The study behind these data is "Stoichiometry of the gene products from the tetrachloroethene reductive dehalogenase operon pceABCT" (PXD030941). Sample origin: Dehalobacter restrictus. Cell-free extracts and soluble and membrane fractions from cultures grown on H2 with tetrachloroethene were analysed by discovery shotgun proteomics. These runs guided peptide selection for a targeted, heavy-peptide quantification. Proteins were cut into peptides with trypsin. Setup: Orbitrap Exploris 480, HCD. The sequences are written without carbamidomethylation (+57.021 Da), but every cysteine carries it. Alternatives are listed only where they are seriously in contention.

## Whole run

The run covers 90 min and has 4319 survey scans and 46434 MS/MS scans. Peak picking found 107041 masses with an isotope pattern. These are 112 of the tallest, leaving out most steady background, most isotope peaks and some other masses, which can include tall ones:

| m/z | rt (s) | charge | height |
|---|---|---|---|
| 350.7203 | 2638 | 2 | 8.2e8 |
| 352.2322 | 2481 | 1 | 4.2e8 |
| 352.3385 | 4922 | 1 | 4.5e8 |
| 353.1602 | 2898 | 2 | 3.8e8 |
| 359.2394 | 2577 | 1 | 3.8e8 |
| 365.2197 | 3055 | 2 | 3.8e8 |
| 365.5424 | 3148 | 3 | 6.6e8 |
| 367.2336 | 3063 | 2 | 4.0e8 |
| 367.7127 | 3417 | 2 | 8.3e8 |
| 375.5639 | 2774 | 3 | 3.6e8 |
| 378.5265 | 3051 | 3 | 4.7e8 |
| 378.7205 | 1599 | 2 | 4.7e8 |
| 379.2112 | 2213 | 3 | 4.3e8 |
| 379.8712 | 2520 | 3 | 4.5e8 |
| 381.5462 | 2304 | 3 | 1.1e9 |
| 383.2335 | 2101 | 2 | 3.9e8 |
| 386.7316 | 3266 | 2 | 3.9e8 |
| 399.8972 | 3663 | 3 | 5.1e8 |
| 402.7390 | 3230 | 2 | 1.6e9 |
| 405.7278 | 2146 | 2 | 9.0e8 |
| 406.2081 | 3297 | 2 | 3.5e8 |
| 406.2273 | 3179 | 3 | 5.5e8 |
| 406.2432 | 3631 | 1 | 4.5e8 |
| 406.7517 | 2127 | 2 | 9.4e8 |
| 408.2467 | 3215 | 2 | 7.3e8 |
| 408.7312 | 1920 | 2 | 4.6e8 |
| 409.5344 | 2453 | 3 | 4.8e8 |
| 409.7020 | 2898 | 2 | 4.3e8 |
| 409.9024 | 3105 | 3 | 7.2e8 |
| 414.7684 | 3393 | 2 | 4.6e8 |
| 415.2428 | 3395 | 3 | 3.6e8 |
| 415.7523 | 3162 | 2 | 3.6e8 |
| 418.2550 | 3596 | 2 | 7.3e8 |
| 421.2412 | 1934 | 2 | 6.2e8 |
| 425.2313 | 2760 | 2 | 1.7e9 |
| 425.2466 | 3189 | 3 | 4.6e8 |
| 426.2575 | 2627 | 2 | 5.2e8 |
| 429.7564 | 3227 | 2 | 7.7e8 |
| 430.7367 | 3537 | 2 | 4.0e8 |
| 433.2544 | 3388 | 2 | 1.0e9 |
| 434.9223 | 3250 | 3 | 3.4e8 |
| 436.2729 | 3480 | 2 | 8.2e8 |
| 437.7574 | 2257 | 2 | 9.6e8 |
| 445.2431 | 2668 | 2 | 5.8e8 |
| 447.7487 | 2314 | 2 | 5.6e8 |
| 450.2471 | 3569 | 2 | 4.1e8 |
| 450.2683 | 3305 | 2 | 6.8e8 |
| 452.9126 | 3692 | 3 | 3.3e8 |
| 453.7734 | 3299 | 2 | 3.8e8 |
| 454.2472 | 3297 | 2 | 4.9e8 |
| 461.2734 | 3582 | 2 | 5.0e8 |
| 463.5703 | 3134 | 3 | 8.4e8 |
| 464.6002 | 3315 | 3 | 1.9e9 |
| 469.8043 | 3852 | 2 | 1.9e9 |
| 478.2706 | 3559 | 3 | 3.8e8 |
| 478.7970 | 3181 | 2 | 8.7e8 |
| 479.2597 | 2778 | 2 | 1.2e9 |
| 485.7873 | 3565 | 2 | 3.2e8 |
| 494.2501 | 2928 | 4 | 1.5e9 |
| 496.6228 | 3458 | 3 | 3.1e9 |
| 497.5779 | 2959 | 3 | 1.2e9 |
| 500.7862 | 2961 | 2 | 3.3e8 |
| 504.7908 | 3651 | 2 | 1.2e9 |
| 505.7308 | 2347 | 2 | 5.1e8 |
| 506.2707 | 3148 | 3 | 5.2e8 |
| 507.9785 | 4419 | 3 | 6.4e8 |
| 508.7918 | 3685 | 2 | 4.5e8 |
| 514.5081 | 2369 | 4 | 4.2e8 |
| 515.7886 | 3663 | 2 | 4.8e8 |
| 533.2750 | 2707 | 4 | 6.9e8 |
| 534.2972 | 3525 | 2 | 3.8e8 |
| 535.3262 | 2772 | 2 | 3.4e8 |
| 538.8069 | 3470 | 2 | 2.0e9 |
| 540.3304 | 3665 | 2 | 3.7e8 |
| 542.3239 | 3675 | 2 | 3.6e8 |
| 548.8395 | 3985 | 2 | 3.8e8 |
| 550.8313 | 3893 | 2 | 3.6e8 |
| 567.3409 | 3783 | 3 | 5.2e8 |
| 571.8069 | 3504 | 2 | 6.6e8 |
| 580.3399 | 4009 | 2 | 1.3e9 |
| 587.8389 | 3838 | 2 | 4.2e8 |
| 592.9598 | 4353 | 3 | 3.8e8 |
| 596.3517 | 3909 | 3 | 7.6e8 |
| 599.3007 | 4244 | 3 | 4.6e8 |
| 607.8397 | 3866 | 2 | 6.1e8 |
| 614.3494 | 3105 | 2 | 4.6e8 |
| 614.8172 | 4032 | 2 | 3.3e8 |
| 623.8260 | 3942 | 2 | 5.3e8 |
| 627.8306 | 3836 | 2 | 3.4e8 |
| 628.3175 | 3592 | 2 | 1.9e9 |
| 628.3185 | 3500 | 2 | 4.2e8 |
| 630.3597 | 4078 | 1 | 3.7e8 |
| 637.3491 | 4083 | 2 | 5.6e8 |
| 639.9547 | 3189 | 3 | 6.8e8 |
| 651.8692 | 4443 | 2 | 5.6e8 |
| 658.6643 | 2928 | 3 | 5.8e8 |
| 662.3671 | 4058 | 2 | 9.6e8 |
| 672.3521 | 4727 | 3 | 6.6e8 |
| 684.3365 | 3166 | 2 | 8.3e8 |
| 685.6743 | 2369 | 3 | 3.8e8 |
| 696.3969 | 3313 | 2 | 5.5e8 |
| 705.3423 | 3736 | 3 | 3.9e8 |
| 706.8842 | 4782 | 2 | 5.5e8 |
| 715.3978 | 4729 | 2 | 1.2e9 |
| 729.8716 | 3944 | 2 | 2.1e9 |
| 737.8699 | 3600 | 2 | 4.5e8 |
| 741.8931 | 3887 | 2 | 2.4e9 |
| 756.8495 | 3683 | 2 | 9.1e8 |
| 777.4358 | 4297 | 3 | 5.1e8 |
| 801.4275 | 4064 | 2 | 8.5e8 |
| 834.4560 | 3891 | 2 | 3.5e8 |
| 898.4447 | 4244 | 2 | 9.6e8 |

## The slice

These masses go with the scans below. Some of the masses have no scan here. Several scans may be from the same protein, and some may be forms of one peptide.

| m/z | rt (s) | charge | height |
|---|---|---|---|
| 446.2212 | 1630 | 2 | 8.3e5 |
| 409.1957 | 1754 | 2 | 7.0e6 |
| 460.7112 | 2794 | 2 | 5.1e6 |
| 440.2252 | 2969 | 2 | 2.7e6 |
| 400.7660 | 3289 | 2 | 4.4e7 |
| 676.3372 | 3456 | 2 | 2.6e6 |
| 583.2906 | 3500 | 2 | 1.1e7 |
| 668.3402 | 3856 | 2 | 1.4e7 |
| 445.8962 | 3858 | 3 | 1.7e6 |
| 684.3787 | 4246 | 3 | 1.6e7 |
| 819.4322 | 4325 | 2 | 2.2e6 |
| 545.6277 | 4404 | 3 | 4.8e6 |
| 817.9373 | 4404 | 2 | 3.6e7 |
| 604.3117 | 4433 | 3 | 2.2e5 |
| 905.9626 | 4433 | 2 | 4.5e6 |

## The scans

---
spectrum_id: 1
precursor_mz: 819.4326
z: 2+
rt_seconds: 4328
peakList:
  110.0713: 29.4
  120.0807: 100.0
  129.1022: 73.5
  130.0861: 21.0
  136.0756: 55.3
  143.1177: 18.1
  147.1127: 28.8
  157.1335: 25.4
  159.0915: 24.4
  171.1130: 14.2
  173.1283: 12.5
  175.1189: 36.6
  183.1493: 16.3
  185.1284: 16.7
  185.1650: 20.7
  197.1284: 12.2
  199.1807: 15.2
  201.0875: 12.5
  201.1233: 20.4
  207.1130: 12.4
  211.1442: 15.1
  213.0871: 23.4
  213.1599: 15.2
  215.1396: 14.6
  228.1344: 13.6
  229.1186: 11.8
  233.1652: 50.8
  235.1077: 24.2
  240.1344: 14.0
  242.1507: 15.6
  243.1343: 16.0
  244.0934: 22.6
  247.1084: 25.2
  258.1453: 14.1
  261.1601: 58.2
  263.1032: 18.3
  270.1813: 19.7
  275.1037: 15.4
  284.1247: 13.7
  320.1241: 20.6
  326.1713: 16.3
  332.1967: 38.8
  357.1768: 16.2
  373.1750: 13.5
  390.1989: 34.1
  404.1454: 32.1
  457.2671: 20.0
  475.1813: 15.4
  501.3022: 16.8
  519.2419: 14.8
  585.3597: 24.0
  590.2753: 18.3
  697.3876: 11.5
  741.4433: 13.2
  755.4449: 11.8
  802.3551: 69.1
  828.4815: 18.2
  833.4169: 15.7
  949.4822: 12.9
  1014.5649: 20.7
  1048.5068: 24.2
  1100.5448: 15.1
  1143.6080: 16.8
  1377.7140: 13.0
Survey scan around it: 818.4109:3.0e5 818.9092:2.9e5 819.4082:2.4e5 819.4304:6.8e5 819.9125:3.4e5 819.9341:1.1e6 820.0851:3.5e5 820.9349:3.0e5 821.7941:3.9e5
Matched peaks:
120.0807 imm(F)
261.1601 b2
136.0756 imm(Y)
233.1652 a2
332.1967 b3
159.0915 imm(W)
585.3597 y5
1014.5649 y9
457.2671 y4
828.4815 y8
1143.6080 y10
326.1713 internal-PDI
741.4433 y7
1377.7140 y12
Matches:
1. LFAYEWSGVKPDIL [very strong]

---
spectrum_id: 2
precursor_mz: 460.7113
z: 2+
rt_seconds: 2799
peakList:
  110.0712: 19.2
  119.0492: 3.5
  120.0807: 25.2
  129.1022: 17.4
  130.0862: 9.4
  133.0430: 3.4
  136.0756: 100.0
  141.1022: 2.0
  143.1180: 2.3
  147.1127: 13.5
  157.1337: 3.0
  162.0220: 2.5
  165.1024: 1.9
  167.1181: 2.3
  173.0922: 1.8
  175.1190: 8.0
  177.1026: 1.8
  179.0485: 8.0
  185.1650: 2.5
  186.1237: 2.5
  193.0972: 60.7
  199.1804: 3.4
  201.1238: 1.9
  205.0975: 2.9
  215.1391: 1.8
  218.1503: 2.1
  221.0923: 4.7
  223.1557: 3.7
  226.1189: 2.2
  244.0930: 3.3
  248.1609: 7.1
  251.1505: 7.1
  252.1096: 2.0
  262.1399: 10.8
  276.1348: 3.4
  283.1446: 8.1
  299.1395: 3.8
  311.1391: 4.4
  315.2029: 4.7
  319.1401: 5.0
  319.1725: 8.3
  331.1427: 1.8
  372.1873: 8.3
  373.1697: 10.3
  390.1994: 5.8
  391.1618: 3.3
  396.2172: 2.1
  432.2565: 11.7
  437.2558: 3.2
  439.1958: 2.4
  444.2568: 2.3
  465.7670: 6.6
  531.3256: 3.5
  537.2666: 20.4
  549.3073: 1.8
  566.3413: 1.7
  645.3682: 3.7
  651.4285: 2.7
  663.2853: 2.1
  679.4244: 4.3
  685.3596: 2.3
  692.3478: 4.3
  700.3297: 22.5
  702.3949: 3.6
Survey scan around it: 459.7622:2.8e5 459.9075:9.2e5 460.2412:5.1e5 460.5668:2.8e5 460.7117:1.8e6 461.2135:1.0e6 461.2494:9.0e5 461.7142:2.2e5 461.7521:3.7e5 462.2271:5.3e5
Matched peaks:
136.0756 imm(Y)
193.0972 a2
120.0807 imm(F)
700.3297 y5
537.2666 y4
129.1022 y1-H2O
147.1127 y1
262.1399 y2
373.1697 y3-NH3
130.0862 y1-NH3
372.1873 y3-H2O
283.1446 internal-YF-CO
390.1994 y3
221.0923 b2
311.1391 internal-YF
276.1348 internal-FQ
391.1618 internal-FQD
244.0930 internal-QD
439.1958 internal-YFQ
Matches:
1. GYYFQDK [strong]

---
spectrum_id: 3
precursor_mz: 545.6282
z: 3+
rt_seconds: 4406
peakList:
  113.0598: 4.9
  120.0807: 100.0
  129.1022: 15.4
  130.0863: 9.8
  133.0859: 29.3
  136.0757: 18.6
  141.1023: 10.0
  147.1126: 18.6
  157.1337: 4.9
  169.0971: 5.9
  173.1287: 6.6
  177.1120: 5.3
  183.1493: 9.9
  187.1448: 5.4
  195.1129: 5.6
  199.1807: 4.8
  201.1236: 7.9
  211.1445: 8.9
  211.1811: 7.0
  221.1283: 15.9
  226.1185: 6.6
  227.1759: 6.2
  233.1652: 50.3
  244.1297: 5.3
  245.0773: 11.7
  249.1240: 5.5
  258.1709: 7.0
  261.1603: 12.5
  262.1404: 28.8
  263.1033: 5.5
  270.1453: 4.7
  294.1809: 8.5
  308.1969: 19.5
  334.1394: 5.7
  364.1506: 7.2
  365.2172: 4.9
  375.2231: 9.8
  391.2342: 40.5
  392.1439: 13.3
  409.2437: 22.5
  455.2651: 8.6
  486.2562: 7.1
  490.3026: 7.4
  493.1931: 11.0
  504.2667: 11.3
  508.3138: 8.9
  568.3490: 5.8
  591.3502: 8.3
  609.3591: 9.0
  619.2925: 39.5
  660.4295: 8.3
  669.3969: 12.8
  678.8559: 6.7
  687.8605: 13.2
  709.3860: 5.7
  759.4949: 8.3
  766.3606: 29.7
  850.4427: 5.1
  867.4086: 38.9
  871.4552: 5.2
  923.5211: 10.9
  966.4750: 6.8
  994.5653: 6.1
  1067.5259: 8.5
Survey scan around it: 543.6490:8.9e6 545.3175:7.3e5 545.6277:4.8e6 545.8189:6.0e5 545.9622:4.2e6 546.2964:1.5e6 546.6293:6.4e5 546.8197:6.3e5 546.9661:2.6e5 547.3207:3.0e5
Matched peaks:
120.0807 imm(F)
233.1652 a2
619.2925 y5
867.4086 y7
766.3606 y6
262.1404 y2
409.2437 internal-PPLT
308.1969 internal-LPP
147.1126 y1
221.1283 internal-TF-CO
129.1022 y1-H2O
392.1439 internal-FDE
687.8605 y12²⁺
669.3969 b6
261.1603 b2
245.0773 internal-DE
504.2667 y4
493.1931 internal-TFDE
183.1493 internal-LP-CO
375.2231 y3
130.0863 y1-NH3
609.3591 internal-PPLTVT
211.1445 internal-LP
508.3138 internal-PPLTV
455.2651 b4
1067.5259 y9
201.1236 internal-TV
364.1506 internal-TFD
486.2562 y4-H2O
966.4750 y8
678.8559 y12-H2O²⁺
173.1287 internal-TV-CO
568.3490 b5
195.1129 internal-PP
263.1033 internal-FD
249.1240 internal-TF
244.1297 y2-H2O
Matches:
1. FLPPLTVTFDEIDK [very strong]

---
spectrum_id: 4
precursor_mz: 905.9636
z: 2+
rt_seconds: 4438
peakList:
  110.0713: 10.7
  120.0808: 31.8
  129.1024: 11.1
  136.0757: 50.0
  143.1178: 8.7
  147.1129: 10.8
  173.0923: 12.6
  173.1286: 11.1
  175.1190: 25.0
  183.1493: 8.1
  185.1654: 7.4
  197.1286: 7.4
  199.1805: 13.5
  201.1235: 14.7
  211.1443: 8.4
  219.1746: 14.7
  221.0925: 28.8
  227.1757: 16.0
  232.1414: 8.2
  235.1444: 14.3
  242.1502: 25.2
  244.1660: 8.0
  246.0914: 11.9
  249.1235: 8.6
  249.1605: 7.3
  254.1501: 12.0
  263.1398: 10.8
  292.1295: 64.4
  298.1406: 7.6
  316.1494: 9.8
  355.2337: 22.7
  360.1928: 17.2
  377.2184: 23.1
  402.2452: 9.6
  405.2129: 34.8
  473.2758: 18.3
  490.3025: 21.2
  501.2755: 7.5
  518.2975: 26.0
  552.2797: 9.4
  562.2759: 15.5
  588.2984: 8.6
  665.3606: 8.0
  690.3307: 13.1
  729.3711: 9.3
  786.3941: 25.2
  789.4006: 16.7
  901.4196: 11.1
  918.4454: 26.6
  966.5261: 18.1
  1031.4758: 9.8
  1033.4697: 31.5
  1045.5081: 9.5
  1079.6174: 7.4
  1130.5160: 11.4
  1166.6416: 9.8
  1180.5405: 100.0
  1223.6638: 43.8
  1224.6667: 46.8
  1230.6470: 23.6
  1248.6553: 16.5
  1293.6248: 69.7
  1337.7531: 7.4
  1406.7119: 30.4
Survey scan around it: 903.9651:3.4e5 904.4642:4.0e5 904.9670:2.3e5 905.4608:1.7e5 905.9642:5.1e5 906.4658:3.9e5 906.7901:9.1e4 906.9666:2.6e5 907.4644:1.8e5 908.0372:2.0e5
Matched peaks:
1180.5405 y10
1293.6248 y11
292.1295 b3
136.0757 imm(Y)
405.2129 b4
120.0808 imm(F)
1033.4697 y9
1406.7119 y12
221.0925 b2
918.4454 y8
518.2975 b5
242.1502 internal-GAL
175.1190 y1
377.2184 a4
355.2337 internal-GALL
490.3025 a5
789.4006 y7
227.1757 internal-LL
562.2759 y5
199.1805 internal-LL-CO
690.3307 y6
901.4196 y8-NH3
402.2452 y4
232.1414 y2
Matches:
1. YGALLIFDEVQCGLGR [very strong]

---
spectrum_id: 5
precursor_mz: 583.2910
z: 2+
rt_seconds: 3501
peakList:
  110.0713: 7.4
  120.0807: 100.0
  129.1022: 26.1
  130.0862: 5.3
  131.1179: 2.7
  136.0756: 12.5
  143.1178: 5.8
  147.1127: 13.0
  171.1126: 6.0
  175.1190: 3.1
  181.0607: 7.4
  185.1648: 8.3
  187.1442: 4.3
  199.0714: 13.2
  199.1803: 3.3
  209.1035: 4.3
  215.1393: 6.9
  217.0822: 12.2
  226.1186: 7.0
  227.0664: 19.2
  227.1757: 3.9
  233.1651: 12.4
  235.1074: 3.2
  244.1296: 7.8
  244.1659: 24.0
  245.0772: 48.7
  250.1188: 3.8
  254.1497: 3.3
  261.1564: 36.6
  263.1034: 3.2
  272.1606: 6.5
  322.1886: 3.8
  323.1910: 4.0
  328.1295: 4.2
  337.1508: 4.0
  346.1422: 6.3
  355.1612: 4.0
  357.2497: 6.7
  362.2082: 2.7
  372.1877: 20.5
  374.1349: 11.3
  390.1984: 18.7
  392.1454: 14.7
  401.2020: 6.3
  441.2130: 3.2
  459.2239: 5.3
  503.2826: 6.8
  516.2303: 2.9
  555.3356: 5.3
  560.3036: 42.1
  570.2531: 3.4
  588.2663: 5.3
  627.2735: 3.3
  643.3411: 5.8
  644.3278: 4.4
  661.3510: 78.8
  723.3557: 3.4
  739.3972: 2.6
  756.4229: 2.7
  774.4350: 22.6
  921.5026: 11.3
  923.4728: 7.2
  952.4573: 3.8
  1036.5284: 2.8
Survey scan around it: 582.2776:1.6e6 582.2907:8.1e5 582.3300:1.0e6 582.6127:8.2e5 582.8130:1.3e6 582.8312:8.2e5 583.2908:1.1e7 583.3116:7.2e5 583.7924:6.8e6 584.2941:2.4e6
Matched peaks:
120.0807 imm(F)
661.3510 y6
245.0772 b2
560.3036 y5
261.1564 y2
129.1022 y1-H2O
774.4350 y7
372.1877 y3-H2O
227.0664 b2-H2O
390.1984 y3
392.1454 b3
147.1127 y1
217.0822 a2
374.1349 b3-H2O
921.5026 y8
244.1296 y2-NH3
215.1393 internal-LT
503.2826 y4
272.1606 internal-LTG
401.2020 internal-TGIE
171.1126 internal-GI
143.1178 internal-GI-CO
643.3411 y6-H2O
130.0862 y1-NH3
588.2663 b5-H2O
644.3278 y6-NH3
187.1442 internal-LT-CO
254.1497 internal-LTG-H2O
235.1074 internal-DF-CO
263.1034 internal-DF
1036.5284 y9
362.2082 internal-FLT
756.4229 y7-H2O
Matches:
1. EDFLTGIENK [very strong]

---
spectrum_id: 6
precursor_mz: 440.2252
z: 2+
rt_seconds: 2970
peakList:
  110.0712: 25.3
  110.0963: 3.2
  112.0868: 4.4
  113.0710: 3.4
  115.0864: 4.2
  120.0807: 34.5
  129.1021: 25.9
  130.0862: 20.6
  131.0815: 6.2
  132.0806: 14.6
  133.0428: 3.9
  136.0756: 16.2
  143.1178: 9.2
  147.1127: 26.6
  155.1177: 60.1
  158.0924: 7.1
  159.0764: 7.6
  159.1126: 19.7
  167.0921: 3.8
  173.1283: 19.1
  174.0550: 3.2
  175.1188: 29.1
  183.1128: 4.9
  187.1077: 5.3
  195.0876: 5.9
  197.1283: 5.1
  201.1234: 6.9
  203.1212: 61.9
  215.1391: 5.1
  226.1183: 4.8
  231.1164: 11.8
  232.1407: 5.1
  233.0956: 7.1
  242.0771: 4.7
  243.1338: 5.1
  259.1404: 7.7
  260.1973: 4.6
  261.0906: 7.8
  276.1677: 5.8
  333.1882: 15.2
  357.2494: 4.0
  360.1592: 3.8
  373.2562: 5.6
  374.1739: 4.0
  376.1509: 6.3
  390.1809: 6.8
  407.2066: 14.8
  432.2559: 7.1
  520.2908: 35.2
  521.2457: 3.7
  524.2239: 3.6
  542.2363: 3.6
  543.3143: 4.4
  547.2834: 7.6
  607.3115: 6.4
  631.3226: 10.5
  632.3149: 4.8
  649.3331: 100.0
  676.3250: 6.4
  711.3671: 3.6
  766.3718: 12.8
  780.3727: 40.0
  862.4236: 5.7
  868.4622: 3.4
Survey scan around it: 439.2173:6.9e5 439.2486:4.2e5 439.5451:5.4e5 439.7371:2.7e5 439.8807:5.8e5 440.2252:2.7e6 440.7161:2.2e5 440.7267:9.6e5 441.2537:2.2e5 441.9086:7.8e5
Matched peaks:
649.3331 y5
203.1212 a2
780.3727 y6
520.2908 y4
175.1188 y1
407.2066 y3
231.1164 b2
631.3226 y5-H2O
261.0906 internal-ME
259.1404 y2-NH3
233.0956 internal-MT
158.0924 y1-NH3
390.1809 y3-NH3
276.1677 y2
215.1391 internal-EI-CO
243.1338 internal-EI
112.0868 imm(R-NH3)
374.1739 internal-MEI
360.1592 b3
Matches:
1. VMEIMTR [very strong]

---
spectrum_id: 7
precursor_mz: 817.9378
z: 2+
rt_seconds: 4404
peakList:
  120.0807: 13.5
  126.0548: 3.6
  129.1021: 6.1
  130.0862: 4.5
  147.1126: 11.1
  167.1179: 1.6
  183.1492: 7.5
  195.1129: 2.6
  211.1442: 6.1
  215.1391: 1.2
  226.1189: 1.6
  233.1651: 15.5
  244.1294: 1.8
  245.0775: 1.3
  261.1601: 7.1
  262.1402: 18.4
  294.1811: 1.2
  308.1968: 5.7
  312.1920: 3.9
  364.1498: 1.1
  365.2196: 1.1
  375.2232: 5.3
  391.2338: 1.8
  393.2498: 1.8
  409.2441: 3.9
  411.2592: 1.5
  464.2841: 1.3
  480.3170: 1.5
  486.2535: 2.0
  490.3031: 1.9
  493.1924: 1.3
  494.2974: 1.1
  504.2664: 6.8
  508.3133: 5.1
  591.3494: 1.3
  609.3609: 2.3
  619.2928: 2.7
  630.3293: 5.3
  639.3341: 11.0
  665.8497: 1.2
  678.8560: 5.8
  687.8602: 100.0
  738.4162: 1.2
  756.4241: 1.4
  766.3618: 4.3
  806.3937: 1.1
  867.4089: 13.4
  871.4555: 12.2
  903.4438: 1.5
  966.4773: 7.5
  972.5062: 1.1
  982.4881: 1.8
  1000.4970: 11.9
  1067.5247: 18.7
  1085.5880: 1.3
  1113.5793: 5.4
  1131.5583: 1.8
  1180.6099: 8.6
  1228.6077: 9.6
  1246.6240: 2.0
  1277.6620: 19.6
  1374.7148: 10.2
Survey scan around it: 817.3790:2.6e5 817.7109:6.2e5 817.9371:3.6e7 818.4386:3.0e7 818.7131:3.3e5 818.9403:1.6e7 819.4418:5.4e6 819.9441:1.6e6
Same neutral mass as scan 3, in a different charge state and at about the same time. Recurring here: that scan's y3, y4, y5, y6, y7, y8, y9 and y12²⁺.
Matched peaks:
687.8602 y12²⁺
1277.6620 y11
1067.5247 y9
262.1402 y2
233.1651 a2
120.0807 imm(F)
867.4089 y7
147.1126 y1
639.3341 y11²⁺
1374.7148 y12
1180.6099 y10
966.4773 y8
183.1492 internal-LP-CO
261.1601 b2
504.2664 y4
129.1021 y1-H2O
211.1442 internal-LP
678.8560 y12-H2O²⁺
308.1968 internal-LPP
375.2232 y3
630.3293 y11-H2O²⁺
508.3133 internal-PPLTV
130.0862 y1-NH3
766.3618 y6
312.1920 internal-PLT
409.2441 internal-PPLT
619.2928 y5
195.1129 internal-PP
609.3609 internal-PPLTVT
486.2535 y4-H2O
244.1294 y2-H2O
167.1179 internal-PP-CO
411.2592 internal-PLTV
245.0775 internal-DE
493.1924 internal-TFDE
215.1391 internal-LT
294.1811 internal-PLT-H2O
364.1498 internal-TFD
Matches:
1. FLPPLTVTFDEIDK [very strong]

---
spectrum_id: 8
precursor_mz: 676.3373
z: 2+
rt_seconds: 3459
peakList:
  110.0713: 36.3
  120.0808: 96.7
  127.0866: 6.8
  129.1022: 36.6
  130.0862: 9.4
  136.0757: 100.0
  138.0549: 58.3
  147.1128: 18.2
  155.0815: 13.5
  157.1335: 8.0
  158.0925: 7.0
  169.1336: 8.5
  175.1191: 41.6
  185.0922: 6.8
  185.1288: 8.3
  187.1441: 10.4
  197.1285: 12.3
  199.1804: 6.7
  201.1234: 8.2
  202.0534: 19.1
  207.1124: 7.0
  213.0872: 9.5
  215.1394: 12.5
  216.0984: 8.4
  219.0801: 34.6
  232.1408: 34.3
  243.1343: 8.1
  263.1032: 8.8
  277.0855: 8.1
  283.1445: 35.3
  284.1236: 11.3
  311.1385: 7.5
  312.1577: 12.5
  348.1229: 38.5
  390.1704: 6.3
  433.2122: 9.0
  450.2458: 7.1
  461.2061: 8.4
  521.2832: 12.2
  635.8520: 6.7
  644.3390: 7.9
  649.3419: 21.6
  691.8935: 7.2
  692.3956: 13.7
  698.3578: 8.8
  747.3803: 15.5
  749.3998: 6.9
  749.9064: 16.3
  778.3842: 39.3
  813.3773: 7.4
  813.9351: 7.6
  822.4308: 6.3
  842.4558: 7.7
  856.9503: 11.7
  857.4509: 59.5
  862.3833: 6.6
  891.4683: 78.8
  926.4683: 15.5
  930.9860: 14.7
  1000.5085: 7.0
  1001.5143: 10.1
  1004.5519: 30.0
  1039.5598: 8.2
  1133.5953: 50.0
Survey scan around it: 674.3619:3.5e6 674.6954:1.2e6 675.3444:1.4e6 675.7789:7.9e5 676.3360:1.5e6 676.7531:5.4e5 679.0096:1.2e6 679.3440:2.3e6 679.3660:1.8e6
Matched peaks:
120.0808 imm(F)
891.4683 y7
1133.5953 y9
175.1191 y1
778.3842 y6
348.1229 b3
219.0801 b2
1004.5519 y8
649.3419 y5
155.0815 b2-CH4SO
521.2832 y4
284.1236 b3-CH4SO
433.2122 a4
461.2061 b4
644.3390 precursor-CH4SO²⁺
813.3773 b7-H2O
450.2458 y3
158.0925 y1-NH3
390.1704 internal-M[+15.9949]EI
Matches:
1. AM[+15.9949]EILEQAFQR [very strong]

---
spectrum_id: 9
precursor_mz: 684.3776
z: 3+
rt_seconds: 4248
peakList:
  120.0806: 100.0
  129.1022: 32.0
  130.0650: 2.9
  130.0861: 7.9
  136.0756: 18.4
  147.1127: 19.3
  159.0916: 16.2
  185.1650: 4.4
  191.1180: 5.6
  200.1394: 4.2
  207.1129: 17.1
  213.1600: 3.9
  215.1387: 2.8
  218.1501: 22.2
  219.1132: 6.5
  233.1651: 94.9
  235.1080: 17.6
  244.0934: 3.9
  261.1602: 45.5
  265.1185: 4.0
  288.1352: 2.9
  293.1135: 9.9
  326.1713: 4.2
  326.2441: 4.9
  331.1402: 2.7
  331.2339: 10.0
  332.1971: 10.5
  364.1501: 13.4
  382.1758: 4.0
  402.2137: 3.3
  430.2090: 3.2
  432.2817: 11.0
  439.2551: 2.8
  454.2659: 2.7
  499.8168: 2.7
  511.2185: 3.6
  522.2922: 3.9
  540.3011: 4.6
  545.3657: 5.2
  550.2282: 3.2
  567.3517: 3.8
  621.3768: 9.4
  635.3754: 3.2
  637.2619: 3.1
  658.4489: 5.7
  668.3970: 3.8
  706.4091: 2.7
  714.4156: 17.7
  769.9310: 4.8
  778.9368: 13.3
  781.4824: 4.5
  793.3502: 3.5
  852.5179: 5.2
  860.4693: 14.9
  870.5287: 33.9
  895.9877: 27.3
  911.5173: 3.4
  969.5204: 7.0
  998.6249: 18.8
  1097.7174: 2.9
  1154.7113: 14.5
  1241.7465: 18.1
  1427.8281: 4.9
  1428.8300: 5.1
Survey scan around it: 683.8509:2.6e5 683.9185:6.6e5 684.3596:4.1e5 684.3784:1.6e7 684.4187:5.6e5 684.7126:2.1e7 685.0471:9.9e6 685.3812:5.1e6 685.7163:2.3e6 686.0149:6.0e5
Compared with scan 1, this peptide measures about 413.26 Da heavier. Shared peaks include that scan's b2 and b3. Shifted by that mass: scan 1's y4 to 870.5287 (y8 here), y5 to 998.6249 (y9 here), y7 to 1154.7113 (y11 here), y8 to 1241.7465 (y12 here), y9 to 1427.8281 (y13 here).
Matched peaks:
120.0806 imm(F)
233.1651 a2
261.1602 b2
870.5287 y8
129.1022 y1-H2O
895.9877 y16²⁺
218.1501 y2
147.1127 y1
998.6249 y9
136.0756 imm(Y)
1241.7465 y12
714.4156 y13²⁺
235.1080 internal-AY
207.1129 internal-AY-CO
159.0916 imm(W)
860.4693 y15²⁺
1154.7113 y11
364.1501 internal-AYE
778.9368 y14²⁺
432.2817 y4
332.1971 b3
331.2339 y3
293.1135 internal-YE
621.3768 y12²⁺
130.0861 y1-NH3
969.5204 y17²⁺
219.1132 internal-FA
658.4489 y6
191.1180 internal-FA-CO
545.3657 y5
852.5179 y8-H2O
1428.8300 y13 iso1
1427.8281 y13
769.9310 y14-H2O²⁺
540.3011 internal-PDILT
200.1394 y2-H2O
326.1713 internal-PDI
265.1185 internal-YE-CO
382.1758 internal-FAY
511.2185 internal-FAYE
550.2282 internal-AYEW
430.2090 internal-WSGV
439.2551 internal-PDIL
215.1387 internal-LT
454.2659 internal-KPDI
331.1402 internal-WSG
499.8168 y9²⁺
Matches:
1. LFAYEWSGVKPDILTLAK [very strong]

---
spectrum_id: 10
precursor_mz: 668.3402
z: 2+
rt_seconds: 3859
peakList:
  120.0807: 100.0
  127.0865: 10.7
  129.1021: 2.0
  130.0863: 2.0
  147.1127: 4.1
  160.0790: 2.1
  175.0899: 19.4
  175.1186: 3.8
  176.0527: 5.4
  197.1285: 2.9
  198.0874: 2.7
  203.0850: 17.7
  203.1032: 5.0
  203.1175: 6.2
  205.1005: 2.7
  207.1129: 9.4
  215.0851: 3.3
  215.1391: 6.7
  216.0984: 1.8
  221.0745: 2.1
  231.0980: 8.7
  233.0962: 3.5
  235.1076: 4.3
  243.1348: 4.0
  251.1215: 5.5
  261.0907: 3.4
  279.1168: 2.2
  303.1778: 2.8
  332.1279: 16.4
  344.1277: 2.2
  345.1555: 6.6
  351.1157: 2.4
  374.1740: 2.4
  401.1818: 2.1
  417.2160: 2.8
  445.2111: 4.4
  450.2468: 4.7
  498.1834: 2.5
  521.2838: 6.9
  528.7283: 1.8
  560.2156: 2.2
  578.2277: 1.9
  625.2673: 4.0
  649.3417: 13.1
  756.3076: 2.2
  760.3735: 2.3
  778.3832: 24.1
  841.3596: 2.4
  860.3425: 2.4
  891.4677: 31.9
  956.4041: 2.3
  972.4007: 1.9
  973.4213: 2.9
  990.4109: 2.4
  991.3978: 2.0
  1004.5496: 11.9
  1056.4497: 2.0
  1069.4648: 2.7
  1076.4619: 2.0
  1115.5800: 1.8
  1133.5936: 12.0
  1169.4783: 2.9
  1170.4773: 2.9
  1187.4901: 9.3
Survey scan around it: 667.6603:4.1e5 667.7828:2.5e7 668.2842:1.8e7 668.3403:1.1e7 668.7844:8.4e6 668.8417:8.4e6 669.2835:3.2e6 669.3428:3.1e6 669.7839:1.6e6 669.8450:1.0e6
Compared with scan 8, this peptide measures about 15.99 Da lighter. Shared peaks include that scan's y1, y3, y4, y5, y6, y7, y8 and y9. Moved by the same mass: scan 8's b2 to 203.0850, b3 to 332.1279, b4 to 445.2111.
Matched peaks:
120.0807 imm(F)
891.4677 y7
778.3832 y6
175.0899 a2
203.0850 b2
332.1279 b3
649.3417 y5
1133.5936 y9
1004.5496 y8
521.2838 y4
215.1391 internal-EI-CO
450.2468 y3
445.2111 b4
243.1348 internal-EI
175.1186 y1
233.0962 internal-ME-CO
261.0907 internal-ME
303.1778 y2
417.2160 a4
374.1740 internal-MEI
760.3735 y6-H2O
1115.5800 y9-H2O
Matches:
1. AMEILEQAFQR [very strong]

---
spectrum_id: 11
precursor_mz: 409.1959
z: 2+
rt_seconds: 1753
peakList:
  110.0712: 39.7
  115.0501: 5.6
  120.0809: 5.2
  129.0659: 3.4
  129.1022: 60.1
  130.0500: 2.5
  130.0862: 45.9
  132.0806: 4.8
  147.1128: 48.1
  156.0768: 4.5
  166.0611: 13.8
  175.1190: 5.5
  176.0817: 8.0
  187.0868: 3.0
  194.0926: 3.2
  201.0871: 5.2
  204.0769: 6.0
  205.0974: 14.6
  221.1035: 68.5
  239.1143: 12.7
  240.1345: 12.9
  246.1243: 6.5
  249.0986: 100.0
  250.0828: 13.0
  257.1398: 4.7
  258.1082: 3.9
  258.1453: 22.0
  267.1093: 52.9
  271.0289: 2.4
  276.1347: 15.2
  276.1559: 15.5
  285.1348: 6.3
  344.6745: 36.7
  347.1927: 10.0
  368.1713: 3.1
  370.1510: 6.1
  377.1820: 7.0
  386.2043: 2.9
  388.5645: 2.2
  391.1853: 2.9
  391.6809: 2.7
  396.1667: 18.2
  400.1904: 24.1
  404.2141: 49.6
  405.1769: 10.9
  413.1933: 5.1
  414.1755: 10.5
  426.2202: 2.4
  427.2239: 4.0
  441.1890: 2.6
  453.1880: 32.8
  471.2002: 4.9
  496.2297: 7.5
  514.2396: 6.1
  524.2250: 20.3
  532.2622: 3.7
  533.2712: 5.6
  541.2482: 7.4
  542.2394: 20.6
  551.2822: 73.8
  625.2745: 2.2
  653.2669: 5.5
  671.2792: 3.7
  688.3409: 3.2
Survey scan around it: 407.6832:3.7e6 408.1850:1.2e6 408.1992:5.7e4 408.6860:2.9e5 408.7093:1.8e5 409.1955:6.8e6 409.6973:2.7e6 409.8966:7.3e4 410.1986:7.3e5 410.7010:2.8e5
Matched peaks:
249.0986 b2-H2O
551.2822 y5
129.1022 y1-H2O
267.1093 b2
404.2141 y4
147.1128 y1
130.0862 y1-NH3
110.0712 imm(H)
344.6745 y6²⁺
453.1880 b4-H2O
400.1904 precursor-H2O²⁺
258.1453 y2-H2O
542.2394 b5
524.2250 b5-H2O
396.1667 b3-H2O
276.1559 y2
276.1347 internal-FGA
205.0974 internal-FG
239.1143 a2
405.1769 internal-FGAE
414.1755 b3
347.1927 y3
285.1348 internal-HF
514.2396 a5
533.2712 y5-H2O
653.2669 b6-H2O
201.0871 internal-AE
120.0809 imm(F)
413.1933 internal-HFGA
471.2002 b4
257.1398 internal-HF-CO
258.1082 internal-GAE
671.2792 b6
129.0659 internal-GA
688.3409 y6
386.2043 y4-H2O
Matches:
1. EHFGAEK [very strong]

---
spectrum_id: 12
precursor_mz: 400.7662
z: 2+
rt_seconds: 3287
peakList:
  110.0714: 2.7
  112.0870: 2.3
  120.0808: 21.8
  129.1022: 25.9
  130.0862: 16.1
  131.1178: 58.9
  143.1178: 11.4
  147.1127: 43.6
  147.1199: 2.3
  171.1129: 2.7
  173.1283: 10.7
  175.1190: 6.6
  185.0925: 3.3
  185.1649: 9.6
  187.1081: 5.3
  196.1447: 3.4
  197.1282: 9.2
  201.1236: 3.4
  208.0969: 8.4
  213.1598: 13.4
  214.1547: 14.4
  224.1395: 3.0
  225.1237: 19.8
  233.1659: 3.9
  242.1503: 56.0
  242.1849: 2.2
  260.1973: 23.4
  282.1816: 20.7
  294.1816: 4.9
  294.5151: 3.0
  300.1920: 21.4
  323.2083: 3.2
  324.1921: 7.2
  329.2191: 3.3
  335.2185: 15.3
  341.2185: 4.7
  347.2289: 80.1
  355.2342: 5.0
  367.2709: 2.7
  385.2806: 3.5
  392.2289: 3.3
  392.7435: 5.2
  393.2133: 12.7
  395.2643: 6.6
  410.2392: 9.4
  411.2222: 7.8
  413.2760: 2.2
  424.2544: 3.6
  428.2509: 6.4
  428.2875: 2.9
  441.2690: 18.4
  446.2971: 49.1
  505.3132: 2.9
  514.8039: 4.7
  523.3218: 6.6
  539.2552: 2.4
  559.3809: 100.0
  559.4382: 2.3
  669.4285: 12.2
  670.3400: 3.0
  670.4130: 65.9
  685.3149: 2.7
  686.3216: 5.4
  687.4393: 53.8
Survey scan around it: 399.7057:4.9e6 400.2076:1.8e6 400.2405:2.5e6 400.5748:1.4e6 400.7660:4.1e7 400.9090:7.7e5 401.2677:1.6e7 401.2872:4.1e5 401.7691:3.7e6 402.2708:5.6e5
Matched peaks:
559.3809 y5
347.2289 y3
670.4130 y6-NH3
242.1503 b2
687.4393 y6
446.2971 y4
147.1127 y1
129.1022 y1-H2O
260.1973 y2
300.1920 internal-IVS
282.1816 internal-IVS-H2O
225.1237 b2-NH3
130.0862 y1-NH3
335.2185 y6-H2O²⁺
214.1547 a2
213.1598 internal-IV
669.4285 y6-H2O
173.1283 internal-SL-CO
185.1649 internal-IV-CO
523.3218 b5-H2O
428.2509 internal-QIVS
187.1081 internal-VS
355.2342 b3
341.2185 internal-QIV
201.1236 internal-SL
329.2191 y3-H2O
224.1395 b2-H2O
428.2875 y4-H2O
242.1849 y2-H2O
413.2760 internal-IVSL
Matches:
1. IQIVSLK [very strong]

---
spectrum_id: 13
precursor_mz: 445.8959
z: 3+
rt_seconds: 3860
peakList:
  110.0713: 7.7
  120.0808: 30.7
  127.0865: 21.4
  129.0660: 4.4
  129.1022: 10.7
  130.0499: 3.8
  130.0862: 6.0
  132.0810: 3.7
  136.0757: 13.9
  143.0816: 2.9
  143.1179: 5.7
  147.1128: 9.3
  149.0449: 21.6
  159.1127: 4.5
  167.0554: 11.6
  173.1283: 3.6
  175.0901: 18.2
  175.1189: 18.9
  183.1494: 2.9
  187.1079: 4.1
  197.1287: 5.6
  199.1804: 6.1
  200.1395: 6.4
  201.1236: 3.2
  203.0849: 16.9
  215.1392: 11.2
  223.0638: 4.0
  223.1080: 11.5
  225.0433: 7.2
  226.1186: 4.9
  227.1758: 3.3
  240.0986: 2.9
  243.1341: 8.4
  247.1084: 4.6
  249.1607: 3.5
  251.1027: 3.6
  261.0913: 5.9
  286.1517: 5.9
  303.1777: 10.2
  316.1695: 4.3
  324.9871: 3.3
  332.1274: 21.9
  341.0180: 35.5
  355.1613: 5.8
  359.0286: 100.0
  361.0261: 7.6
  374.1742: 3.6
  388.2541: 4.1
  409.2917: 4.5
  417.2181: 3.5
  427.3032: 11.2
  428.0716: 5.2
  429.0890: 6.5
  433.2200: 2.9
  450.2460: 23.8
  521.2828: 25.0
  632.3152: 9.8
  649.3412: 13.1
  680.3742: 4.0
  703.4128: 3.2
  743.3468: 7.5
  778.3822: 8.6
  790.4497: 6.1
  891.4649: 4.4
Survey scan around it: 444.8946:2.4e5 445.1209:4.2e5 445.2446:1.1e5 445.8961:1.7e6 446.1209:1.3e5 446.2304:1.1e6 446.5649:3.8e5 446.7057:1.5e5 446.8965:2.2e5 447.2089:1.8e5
Same neutral mass as scan 10, in a different charge state and at about the same time. Recurring here: scan 10's b3, y1, y2, y3, y4, y5, y6 and y7.
Matched peaks:
120.0808 imm(F)
521.2828 y4
450.2460 y3
332.1274 b3
175.1189 y1
175.0901 a2
203.0849 b2
649.3412 y5
303.1777 y2
632.3152 y5-NH3
778.3822 y6
286.1517 y2-NH3
891.4649 y7
374.1742 internal-MEI
433.2200 y3-NH3
Matches:
1. AMEILEQAFQR [very strong]

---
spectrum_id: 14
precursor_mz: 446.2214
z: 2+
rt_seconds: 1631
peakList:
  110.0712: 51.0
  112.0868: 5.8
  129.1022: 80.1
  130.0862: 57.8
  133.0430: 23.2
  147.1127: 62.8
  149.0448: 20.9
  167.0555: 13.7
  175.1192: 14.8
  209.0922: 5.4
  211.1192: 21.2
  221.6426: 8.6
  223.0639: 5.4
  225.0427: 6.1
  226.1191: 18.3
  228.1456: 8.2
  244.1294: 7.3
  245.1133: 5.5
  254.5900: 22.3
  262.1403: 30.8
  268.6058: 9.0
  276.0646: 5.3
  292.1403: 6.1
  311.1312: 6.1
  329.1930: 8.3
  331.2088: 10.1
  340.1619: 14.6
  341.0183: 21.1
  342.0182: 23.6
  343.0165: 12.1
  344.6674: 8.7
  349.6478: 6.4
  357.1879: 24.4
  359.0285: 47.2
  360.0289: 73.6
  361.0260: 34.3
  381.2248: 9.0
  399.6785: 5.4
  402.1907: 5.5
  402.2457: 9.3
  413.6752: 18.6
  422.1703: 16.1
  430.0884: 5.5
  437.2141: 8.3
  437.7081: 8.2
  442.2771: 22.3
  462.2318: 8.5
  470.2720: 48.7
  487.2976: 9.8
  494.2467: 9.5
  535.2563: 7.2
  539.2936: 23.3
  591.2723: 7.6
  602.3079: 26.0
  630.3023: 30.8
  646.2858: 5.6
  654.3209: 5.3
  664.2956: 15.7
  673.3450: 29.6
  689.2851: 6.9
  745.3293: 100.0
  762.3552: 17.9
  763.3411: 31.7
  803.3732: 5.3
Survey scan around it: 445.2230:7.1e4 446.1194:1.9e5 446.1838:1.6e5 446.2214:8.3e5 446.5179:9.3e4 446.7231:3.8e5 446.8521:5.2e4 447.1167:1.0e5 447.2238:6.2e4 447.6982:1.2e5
Matched peaks:
745.3293 b6
129.1022 y1-H2O
147.1127 y1
130.0862 y1-NH3
470.2720 b4
262.1403 y2
630.3023 b5
602.3079 a5
357.1879 b3
133.0430 imm(C(cam))
442.2771 a4
211.1192 b2-NH3
422.1703 y3
664.2956 y5
340.1619 b3-NH3
437.2141 precursor-H2O²⁺
329.1930 a3
228.1456 b2
437.7081 precursor-NH3²⁺
244.1294 y2-H2O
535.2563 y4
112.0868 imm(R-NH3)
646.2858 y5-H2O
402.1907 y6-NH3²⁺
245.1133 y2-NH3
803.3732 y6-NH3
Matches:
1. ARELCDK [very strong]

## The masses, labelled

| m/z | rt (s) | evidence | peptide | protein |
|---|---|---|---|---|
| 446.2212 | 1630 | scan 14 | ARELCDK | argD |
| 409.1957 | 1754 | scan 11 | EHFGAEK | argD |
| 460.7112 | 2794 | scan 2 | GYYFQDK | argD |
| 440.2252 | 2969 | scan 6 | VMEIMTR | argD |
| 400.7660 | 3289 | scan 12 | IQIVSLK | argD |
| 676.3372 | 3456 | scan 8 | AM[+15.9949]EILEQAFQR | argD |
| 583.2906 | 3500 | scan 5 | EDFLTGIENK | argD |
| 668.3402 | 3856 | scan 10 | AMEILEQAFQR | argD |
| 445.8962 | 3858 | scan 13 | AMEILEQAFQR | argD |
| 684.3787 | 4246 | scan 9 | LFAYEWSGVKPDILTLAK | argD |
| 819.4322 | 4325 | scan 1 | LFAYEWSGVKPDIL | argD |
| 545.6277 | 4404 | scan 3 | FLPPLTVTFDEIDK | argD |
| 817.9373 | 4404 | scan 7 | FLPPLTVTFDEIDK | argD |
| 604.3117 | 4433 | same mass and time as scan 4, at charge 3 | YGALLIFDEVQCGLGR | argD |
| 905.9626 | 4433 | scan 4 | YGALLIFDEVQCGLGR | argD |

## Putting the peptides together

- Scans 1, 2, 3, 4, 5, 6, 7, 8, 9, 10, 11, 12, 13 and 14: 11 peptides of Acetylornithine aminotransferase (argD, A0A857DKM6). These scans cover residues 129-142, 216-238, 242-259, 302-325 and 378-402 of its 407 residues.